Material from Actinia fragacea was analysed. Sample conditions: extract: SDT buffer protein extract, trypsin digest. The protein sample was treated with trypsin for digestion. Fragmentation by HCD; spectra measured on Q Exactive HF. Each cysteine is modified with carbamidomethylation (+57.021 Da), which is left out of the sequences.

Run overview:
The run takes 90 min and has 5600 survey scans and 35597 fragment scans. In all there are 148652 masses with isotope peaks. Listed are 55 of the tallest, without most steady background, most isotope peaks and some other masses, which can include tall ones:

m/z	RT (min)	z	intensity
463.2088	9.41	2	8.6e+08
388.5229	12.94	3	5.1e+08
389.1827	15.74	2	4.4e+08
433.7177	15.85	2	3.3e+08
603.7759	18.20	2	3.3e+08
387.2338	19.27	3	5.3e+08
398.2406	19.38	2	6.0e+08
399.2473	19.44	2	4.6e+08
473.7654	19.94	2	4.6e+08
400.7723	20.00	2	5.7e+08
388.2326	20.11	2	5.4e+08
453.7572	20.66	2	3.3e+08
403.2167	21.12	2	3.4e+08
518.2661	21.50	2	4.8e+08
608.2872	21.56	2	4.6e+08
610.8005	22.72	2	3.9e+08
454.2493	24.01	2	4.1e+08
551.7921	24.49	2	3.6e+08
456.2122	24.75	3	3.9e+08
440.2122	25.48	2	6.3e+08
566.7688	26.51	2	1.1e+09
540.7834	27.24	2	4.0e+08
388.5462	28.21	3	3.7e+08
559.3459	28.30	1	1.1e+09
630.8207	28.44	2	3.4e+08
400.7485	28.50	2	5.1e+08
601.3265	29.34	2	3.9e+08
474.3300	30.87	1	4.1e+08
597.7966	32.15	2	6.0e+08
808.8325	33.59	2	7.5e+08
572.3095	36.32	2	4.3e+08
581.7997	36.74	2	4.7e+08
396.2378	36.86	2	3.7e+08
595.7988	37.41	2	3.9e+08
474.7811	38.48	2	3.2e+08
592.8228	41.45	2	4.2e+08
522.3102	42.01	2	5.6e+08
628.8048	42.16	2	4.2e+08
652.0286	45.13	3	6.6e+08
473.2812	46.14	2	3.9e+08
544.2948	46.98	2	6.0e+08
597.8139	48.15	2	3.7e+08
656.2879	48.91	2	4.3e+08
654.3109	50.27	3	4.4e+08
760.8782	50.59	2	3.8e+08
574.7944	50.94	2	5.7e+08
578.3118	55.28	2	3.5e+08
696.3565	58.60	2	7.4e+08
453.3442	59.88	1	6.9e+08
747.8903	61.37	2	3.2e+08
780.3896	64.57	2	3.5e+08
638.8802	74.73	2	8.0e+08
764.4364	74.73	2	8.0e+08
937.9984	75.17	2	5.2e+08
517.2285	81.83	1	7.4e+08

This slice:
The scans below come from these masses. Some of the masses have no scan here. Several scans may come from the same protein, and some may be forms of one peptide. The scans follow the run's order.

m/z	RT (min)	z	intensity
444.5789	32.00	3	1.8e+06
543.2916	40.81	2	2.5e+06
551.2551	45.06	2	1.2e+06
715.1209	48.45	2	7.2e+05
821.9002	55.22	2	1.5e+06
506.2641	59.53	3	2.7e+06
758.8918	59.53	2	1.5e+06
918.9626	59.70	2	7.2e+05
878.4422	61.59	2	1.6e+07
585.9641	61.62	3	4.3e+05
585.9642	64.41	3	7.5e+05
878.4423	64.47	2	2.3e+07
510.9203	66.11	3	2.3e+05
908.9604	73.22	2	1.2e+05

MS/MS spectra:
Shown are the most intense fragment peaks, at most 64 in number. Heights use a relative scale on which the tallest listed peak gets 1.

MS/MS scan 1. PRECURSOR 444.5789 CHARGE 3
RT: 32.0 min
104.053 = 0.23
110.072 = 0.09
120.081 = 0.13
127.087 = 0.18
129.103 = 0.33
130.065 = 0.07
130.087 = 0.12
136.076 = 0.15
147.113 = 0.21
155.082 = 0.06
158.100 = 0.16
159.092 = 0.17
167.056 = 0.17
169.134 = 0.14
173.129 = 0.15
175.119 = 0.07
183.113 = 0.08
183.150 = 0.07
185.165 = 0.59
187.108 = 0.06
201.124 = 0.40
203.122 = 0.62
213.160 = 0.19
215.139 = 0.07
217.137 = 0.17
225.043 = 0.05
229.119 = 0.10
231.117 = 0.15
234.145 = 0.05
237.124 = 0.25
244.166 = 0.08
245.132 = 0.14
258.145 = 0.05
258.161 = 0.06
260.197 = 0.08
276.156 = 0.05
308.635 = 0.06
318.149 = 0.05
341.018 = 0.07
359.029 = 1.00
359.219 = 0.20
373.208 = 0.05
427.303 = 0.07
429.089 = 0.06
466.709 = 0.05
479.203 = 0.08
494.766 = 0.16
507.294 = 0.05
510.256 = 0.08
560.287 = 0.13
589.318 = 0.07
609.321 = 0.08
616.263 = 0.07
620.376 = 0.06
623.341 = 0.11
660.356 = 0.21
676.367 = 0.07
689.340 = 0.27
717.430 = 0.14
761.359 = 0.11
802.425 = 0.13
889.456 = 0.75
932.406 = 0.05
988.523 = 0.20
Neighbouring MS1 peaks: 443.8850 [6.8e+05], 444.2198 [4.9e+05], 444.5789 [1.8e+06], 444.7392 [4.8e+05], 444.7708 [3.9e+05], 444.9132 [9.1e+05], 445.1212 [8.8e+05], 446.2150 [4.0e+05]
Explained peaks: y1 147.113, y2 276.156, y3 373.208, y3^2 187.108, y5 689.340, y6 802.425, y7 889.456, y8 988.523, y8^2 494.766, y9^2 560.287, b2 213.160, y1-H2O 129.103, y1-NH3 130.087, y2-H2O 258.145, a2 185.165, internal MVS 318.149, immonium M 104.053
Match: VLMVSICRPEK
Probability correct: 0.99

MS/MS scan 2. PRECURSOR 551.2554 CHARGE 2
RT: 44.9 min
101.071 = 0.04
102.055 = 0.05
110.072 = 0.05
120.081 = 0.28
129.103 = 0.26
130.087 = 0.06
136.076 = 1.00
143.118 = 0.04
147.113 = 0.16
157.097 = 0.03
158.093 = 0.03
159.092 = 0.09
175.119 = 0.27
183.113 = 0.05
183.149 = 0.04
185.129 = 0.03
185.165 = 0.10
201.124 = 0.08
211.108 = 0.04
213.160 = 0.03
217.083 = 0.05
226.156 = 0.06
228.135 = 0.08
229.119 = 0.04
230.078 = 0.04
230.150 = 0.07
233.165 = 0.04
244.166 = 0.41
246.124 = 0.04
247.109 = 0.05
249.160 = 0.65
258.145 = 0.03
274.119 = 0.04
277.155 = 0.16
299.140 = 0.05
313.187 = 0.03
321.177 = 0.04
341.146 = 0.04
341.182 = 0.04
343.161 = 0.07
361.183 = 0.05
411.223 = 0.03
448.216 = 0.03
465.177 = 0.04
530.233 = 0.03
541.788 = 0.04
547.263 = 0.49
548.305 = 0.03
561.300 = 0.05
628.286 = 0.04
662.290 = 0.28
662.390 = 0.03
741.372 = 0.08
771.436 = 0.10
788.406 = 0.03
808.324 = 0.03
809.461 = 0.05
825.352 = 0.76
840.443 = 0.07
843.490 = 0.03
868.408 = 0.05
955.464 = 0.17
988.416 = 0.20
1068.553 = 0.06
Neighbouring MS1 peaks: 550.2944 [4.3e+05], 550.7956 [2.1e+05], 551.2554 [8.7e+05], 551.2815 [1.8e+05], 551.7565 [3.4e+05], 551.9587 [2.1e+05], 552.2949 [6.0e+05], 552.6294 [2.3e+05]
Explained peaks: y1 175.119, y3 361.183, y4 547.263, y5 662.290, y6 825.352, y7 988.416, b2 277.155, y1-NH3 158.093, y4-NH3 530.233, y6-NH3 808.324, a2 249.160, internal YDW 465.177, immonium Y 136.076, immonium W 159.092
Match: LYYDWADR
Probability correct: 0.99

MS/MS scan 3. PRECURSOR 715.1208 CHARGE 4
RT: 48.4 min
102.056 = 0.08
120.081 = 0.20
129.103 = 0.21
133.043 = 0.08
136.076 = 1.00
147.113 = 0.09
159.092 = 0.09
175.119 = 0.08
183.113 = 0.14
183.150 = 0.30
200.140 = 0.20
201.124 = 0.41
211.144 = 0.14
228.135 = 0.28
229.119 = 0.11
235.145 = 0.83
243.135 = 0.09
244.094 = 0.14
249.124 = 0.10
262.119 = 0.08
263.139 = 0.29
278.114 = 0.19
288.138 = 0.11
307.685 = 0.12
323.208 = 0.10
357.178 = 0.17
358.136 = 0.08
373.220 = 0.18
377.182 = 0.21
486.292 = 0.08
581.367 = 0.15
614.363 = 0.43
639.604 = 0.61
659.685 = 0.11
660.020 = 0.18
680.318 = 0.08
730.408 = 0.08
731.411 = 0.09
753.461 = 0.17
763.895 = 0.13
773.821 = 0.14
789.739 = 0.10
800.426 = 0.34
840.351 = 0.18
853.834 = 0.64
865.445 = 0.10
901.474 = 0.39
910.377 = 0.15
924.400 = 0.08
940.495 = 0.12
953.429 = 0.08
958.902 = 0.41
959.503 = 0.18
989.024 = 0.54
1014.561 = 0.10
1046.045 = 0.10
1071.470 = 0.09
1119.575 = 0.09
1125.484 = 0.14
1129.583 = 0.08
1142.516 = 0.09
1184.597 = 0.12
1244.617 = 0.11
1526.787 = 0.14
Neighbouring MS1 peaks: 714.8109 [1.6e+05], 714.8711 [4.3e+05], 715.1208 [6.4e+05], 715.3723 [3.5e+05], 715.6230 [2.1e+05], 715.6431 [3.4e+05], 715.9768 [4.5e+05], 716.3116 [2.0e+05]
Explained peaks: y1 175.119, y5 614.363, y5^2 307.685, y7 800.426, y8 901.474, y9 1014.561, y10 1129.583, y11 1244.617, y14 1526.787, y14^2 763.895, y17^2 940.495, y18^2 989.024, y18^3 659.685, y19^2 1046.045, y20^2 1119.575, y21^3 789.739, y23^3 865.445, b2 263.139, b3 377.182, a2 235.145, internal PL-CO 183.150, internal NL-CO 200.140, internal DI-CO 201.124, internal PL 211.144, internal NL 228.135, internal DI 229.119, internal LE 243.135, internal FN 262.119, internal YN 278.114, internal PPK 323.208, internal NLE 357.178, immonium E 102.056, immonium F 120.081, immonium Y 136.076, y18^3+i 660.020
Match: VYNLEFNPPKQPGKDDITGEPLTQR with an M+1 precursor
Probability correct: 0.99

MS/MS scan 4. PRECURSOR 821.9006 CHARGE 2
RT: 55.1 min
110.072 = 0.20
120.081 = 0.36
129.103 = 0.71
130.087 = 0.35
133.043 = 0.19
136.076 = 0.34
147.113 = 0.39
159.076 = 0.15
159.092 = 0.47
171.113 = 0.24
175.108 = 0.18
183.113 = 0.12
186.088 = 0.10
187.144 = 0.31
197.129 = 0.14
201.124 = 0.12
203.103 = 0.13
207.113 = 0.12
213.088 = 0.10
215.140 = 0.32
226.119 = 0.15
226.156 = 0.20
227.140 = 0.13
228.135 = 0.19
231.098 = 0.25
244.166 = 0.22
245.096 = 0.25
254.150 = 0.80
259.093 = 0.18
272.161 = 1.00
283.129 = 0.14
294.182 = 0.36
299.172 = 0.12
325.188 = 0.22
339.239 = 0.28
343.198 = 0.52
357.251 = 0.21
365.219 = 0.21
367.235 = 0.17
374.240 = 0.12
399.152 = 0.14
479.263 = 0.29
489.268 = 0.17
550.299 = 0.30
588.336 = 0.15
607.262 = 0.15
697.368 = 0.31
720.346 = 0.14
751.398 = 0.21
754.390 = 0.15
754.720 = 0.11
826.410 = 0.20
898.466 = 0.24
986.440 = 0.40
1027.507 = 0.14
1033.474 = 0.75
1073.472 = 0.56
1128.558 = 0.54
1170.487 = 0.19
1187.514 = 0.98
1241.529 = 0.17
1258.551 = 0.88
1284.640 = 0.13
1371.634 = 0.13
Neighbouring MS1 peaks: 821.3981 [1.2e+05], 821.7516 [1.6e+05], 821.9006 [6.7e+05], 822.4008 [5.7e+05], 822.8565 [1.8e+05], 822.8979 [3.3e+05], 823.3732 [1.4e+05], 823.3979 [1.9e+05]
Explained peaks: y1 147.113, y2 294.182, y3 365.219, y4 479.263, y5 550.299, y6 697.368, y7 826.410, y8 986.440, y9 1073.472, y10 1187.514, y11 1258.551, y12 1371.634, b2 171.113, b3 272.161, y1-H2O 129.103, y1-NH3 130.087, y10-NH3 1170.487, y11-NH3 1241.529, b3-H2O 254.150, b4-H2O 367.235, a3 244.166, internal GT 159.076, internal AN 186.088, internal TL-CO 187.144, internal TL-H2O 197.129, internal TL 215.140, internal LAN 299.172, internal GTLA 343.198, immonium F 120.081, immonium C(cam) 133.043
Match: IGTLANSCEFANAFK
Probability correct: 0.99

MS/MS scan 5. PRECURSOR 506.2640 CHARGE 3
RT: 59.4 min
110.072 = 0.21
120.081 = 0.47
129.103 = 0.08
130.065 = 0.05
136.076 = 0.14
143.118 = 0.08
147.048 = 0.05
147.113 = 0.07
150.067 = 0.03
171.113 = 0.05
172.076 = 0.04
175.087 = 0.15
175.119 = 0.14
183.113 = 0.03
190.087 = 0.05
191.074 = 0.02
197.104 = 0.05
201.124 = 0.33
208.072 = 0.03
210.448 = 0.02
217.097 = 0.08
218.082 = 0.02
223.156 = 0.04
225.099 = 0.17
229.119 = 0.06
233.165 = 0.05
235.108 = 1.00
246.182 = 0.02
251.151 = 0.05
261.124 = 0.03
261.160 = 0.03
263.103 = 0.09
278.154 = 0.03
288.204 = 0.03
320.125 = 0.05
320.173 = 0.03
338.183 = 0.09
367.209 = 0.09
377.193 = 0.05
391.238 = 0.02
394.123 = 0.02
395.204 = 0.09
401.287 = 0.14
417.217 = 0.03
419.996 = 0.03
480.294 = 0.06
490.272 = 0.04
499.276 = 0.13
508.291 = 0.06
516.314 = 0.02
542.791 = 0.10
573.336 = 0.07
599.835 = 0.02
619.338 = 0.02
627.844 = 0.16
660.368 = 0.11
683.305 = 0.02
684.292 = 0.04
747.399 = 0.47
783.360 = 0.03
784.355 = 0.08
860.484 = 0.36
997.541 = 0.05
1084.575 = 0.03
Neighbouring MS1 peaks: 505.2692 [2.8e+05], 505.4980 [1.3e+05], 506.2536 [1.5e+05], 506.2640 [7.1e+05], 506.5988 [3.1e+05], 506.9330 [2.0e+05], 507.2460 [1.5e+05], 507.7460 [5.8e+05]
Explained peaks: y1 175.119, y2 288.204, y3 401.287, y4 516.314, y5 573.336, y6 660.368, y7 747.399, y8 860.484, y9 997.541, y9^2 499.276, y10 1084.575, y10^2 542.791, y12^2 627.844, b2 263.103, b3 320.125, y9-H2O^2 490.272, a2 235.108, internal GL-CO 143.118, internal GL 171.113, internal LS-H2O 183.113, internal SH-CO 197.104, internal LS 201.124, internal HL-CO 223.156, internal SH 225.099, internal DL 229.119, internal HL 251.151, internal LSH-H2O 320.173, internal LSH 338.183, internal GLSH 395.204, immonium H 110.072, immonium F 120.081
Match: DFGLSHLSSGDLLR
Probability correct: 0.99

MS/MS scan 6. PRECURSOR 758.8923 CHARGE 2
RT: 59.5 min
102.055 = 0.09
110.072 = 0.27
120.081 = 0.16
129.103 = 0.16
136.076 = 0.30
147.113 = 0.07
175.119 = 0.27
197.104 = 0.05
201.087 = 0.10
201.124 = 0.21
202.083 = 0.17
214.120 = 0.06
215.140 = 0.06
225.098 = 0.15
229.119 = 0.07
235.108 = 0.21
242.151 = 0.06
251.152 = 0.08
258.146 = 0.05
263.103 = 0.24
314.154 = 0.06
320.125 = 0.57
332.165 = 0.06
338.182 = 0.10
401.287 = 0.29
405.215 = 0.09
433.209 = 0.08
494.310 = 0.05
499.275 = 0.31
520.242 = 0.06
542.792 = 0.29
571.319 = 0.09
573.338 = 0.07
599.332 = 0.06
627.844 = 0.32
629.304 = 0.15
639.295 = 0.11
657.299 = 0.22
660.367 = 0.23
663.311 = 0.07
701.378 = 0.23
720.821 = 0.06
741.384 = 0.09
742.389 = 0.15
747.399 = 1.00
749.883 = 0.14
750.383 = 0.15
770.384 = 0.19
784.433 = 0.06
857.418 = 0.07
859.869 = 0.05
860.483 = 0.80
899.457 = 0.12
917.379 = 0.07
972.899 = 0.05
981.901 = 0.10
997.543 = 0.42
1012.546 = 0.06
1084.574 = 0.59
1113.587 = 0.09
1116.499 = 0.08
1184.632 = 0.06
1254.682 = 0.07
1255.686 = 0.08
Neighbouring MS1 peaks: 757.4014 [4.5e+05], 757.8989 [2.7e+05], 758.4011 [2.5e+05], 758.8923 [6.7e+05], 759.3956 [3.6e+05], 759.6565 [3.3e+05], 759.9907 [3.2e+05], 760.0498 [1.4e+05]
The same neutral mass as scan 5, at another charge and at about the same time. The peaks in common include scan 5's y6, y7, y8, y9, y9^2, y10, y10^2 and y12^2.
Explained peaks: y1 175.119, y3 401.287, y5 573.338, y6 660.367, y7 747.399, y8 860.483, y9 997.543, y9^2 499.275, y10 1084.574, y10^2 542.792, y11^2 599.332, y12 1254.682, y12^2 627.844, y13^2 701.378, b2 263.103, b3 320.125, b4 433.209, b5 520.242, b6 657.299, b7 770.384, b8 857.418, b11 1116.499, b6-H2O 639.295, a2 235.108, a4 405.215, a6 629.304, a7 742.389, precursor-H2O^2 749.883, precursor-NH3^2 750.383, internal SH-CO 197.104, internal LS 201.124, internal SH 225.098, internal DL 229.119, internal HL 251.152, internal GLS 258.146, internal LSH 338.182, immonium H 110.072, immonium F 120.081, y12+i 1255.686
Match: DFGLSHLSSGDLLR
Probability correct: 0.99

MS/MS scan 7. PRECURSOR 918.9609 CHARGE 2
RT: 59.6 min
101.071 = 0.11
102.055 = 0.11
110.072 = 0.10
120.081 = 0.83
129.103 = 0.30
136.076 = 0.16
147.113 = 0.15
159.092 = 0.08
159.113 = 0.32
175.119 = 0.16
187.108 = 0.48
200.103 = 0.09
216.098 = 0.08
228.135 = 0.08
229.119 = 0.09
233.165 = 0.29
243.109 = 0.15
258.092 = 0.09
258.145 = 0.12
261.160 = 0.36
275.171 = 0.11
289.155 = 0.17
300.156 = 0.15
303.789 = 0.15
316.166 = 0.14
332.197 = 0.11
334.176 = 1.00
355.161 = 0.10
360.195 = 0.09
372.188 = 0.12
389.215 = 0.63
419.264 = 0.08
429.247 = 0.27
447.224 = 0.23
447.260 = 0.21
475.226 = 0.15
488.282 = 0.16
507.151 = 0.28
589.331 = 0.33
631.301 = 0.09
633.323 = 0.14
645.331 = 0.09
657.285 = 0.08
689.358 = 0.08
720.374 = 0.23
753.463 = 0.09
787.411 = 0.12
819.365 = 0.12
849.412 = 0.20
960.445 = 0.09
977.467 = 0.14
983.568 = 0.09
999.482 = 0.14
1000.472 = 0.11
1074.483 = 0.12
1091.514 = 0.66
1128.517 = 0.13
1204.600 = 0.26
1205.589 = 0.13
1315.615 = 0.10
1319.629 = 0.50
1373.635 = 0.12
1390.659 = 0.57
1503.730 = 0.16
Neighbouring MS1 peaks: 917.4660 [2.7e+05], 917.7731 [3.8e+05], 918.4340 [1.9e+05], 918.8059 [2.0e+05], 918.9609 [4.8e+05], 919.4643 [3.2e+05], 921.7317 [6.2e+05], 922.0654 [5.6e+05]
Explained peaks: y1 147.113, y2 275.171, y3 389.215, y4 488.282, y5 589.331, y6 720.374, y7 849.412, y8 977.467, y9 1091.514, y10 1204.600, y11 1319.629, y12 1390.659, b2 187.108, b3 334.176, b4 447.260, b6 633.323, y1-H2O 129.103, y2-NH3 258.145, y3-NH3 372.188, y8-NH3 960.445, y9-NH3 1074.483, y12-NH3 1373.635, b3-H2O 316.166, b4-H2O 429.247, a2 159.113, a4 419.264, internal IN 228.135, internal DI 229.119, internal FL-CO 233.165, internal NQ 243.109, internal FL 261.160, internal LAD 300.156, internal FLA 332.197, internal FLAD 447.224, immonium Q 101.071, immonium E 102.055, immonium F 120.081
Match: SVFLADINQEMTVNQK
Probability correct: 0.99

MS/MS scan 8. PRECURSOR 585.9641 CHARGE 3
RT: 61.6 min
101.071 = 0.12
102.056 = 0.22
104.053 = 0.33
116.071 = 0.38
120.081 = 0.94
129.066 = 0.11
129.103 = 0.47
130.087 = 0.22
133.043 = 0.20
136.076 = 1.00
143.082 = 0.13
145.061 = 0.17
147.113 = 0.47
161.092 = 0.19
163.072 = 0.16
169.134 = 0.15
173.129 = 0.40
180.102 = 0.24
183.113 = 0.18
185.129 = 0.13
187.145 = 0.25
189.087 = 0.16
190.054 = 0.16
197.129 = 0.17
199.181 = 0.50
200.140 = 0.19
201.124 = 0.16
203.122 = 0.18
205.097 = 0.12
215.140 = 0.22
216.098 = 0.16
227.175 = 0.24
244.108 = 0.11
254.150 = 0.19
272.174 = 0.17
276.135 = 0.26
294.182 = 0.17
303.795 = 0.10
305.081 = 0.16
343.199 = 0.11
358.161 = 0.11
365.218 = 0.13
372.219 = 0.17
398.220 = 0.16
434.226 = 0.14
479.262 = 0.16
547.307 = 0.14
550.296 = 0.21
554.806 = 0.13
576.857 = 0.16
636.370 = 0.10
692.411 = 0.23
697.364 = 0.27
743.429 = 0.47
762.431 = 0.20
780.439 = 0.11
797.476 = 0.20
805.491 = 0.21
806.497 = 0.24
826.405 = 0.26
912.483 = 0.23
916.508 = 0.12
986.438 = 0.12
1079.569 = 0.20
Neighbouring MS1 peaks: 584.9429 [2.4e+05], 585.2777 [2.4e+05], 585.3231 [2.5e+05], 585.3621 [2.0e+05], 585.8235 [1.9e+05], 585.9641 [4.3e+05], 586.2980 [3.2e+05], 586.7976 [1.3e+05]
Relative to scan 4, the neutral mass is about 113.08 Da heavier. Shared peaks include scan 4's y1, y2, y3, y4, y5, y6, y7 and y8.
Explained peaks: y1 147.113, y2 294.182, y3 365.218, y3^2 183.113, y4 479.262, y5 550.296, y6 697.364, y7 826.405, y8 986.438, b2 227.175, y1-H2O 129.103, y1-NH3 130.087, a2 199.181, internal GTLA 343.199, immonium E 102.056, immonium F 120.081, immonium C(cam) 133.043
Match: IIGTLANSCEFANAFK
Probability correct: 0.99

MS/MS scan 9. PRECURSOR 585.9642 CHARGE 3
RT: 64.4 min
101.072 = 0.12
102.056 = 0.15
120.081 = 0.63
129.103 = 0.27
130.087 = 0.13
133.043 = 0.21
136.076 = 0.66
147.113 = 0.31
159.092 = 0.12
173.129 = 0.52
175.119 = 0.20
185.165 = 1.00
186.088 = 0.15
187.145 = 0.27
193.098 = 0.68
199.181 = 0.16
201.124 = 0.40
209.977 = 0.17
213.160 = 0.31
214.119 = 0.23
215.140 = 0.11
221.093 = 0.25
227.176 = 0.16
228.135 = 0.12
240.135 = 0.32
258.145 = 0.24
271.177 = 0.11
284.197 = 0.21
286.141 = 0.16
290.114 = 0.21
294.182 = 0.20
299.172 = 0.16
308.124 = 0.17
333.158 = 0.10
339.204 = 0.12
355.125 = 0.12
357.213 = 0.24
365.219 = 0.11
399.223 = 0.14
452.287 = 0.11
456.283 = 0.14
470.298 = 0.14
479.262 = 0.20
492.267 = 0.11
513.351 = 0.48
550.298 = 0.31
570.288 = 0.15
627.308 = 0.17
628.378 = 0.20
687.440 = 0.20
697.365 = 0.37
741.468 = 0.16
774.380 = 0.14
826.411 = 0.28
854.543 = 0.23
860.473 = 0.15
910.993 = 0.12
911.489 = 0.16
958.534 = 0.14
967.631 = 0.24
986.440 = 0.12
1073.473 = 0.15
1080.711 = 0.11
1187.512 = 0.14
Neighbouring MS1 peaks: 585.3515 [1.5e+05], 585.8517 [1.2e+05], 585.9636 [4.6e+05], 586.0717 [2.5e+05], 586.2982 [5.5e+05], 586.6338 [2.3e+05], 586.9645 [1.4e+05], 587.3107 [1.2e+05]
Same precursor as scan 8, but 3 min later. Recurring here: scan 8's y1, y2, y3, y4, y5, y6, y7 and y8.
Explained peaks: y1 147.113, y2 294.182, y3 365.219, y4 479.262, y4^2 240.135, y5 550.298, y6 697.365, y7 826.411, y8 986.440, y9 1073.473, y10 1187.512, b2 227.176, b3 284.197, y1-H2O 129.103, y1-NH3 130.087, a2 199.181, internal LAN 299.172, internal FAN 333.158, immonium E 102.056, immonium F 120.081, immonium C(cam) 133.043
Match: IIGTLANSCEFANAFK
Probability correct: 0.99

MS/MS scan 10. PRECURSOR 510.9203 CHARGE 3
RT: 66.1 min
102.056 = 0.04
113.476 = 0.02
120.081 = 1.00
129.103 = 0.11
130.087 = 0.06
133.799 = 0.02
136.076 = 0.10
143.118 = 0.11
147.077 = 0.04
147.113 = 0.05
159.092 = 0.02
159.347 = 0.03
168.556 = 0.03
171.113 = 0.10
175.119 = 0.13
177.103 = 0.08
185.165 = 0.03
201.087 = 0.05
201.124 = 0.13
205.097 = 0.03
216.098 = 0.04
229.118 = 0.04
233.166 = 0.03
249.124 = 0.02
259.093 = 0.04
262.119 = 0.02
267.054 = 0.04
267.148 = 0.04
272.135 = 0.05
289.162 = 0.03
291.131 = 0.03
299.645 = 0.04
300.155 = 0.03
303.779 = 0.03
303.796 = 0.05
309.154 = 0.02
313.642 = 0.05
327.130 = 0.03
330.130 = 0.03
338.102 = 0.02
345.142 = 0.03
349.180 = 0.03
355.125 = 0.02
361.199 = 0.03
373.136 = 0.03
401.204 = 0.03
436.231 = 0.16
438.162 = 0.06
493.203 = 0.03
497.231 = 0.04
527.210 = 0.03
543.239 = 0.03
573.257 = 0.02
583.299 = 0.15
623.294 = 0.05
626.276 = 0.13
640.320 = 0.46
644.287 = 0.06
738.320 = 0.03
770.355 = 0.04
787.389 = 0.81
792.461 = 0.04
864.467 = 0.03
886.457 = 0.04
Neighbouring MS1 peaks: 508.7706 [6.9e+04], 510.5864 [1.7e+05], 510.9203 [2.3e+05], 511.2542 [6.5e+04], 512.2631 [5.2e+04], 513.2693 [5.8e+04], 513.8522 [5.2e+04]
Explained peaks: y1 175.119, y2 289.162, y3 436.231, y4 583.299, y5 640.320, y6 787.389, y7 886.457, b2 171.113, b3 300.155, b5 543.239, b6 644.287, y2-NH3 272.135, y5-NH3 623.294, y6-NH3 770.355, b6-H2O 626.276, a2 143.118, internal FG-CO 177.103, internal AE 201.087, internal TV 201.124, internal FG 205.097, internal NT 216.098, internal EE 259.093, internal FN 262.119, internal ENT-H2O 327.130, internal AEE 330.130, internal ENT 345.142, internal EEN-H2O 355.125, internal EEN 373.136, immonium E 102.056, immonium F 120.081
Match: VAEENTVFGFFNR with an M+1 precursor
Probability correct: 0.99

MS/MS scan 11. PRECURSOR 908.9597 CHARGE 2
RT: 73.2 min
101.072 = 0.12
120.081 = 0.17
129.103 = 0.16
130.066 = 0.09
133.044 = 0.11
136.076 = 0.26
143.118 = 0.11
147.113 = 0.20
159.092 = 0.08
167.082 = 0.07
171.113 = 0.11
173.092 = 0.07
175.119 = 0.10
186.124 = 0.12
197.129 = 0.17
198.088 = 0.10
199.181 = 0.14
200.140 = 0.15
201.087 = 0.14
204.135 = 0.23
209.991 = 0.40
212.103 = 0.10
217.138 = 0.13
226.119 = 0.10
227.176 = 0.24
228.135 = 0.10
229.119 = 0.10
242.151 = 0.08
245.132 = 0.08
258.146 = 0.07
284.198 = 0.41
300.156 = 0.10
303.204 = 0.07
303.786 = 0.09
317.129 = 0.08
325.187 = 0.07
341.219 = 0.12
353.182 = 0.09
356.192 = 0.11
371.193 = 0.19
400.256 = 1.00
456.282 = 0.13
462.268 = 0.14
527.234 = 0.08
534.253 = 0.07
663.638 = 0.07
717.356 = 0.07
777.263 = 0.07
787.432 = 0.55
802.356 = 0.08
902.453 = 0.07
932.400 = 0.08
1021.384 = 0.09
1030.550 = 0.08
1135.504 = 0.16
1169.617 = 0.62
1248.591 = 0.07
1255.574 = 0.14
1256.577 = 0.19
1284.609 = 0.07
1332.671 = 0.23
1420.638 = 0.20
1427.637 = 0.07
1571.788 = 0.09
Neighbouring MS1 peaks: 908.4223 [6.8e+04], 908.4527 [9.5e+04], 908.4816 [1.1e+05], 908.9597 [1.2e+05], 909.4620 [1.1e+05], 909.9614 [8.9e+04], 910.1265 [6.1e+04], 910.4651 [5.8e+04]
Explained peaks: y1 147.113, y2 204.135, y3 303.204, y4 400.256, y11 1135.504, y12 1248.591, y14 1420.638, b2 227.176, b3 284.198, y1-H2O 129.103, y2-H2O 186.124, a2 199.181, internal GLG 228.135, internal LGLG 341.219, immonium C(cam) 133.044
Match: ILGLGDLGCCGMGIPVGK
Probability correct: 0.98

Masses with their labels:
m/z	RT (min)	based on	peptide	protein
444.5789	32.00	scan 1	VLMVSICRPEK	Uncharacterized protein LOC116295133 (A0A6P8I1G1)
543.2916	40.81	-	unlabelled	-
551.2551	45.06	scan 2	LYYDWADR	Endothelin-converting enzyme 1-like (A0A6P8IE76)
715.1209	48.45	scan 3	VYNLEFNPPKQPGKDDITGEPLTQR with an M+1 precursor	GTP:AMP phosphotransferase, mitochondrial (A0A6P8H2C1)
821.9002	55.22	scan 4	IGTLANSCEFANAFK	Endothelin-converting enzyme 1-like (A0A6P8IE76)
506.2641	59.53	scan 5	DFGLSHLSSGDLLR	GTP:AMP phosphotransferase, mitochondrial (A0A6P8H2C1)
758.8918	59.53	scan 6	DFGLSHLSSGDLLR	GTP:AMP phosphotransferase, mitochondrial (A0A6P8H2C1)
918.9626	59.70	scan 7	SVFLADINQEMTVNQK	Palmitoyl-protein thioesterase 1 (A0A6P8HL07)
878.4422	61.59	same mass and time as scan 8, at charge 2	IIGTLANSCEFANAFK	Endothelin-converting enzyme 1-like (A0A6P8IE76)
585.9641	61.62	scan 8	IIGTLANSCEFANAFK	Endothelin-converting enzyme 1-like (A0A6P8IE76)
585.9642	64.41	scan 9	IIGTLANSCEFANAFK	Endothelin-converting enzyme 1-like (A0A6P8IE76)
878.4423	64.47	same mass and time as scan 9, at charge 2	IIGTLANSCEFANAFK	Endothelin-converting enzyme 1-like (A0A6P8IE76)
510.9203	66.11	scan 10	VAEENTVFGFFNR with an M+1 precursor	Uncharacterized protein LOC116295133 (A0A6P8I1G1)
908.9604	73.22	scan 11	ILGLGDLGCCGMGIPVGK	Malic enzyme (A0A6P8ISW7)

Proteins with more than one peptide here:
- Scans 1 and 10: 2 peptides of Uncharacterized protein LOC116295133 (LOC116295133, A0A6P8I1G1, Actinia tenebrosa). These scans cover residues 38-48 and 150-162 of its 294 residues.
- Scans 2, 4, 8 and 9: 3 peptides of Endothelin-converting enzyme 1-like (LOC116300271, A0A6P8IE76, Actinia tenebrosa). These scans cover residues 666-673 and 727-742 of its 765 residues.
- Scans 3, 5 and 6: 2 peptides of GTP:AMP phosphotransferase, mitochondrial (LOC116287965, A0A6P8H2C1, Actinia tenebrosa). These scans cover residues 56-69 and 162-186 of its 245 residues.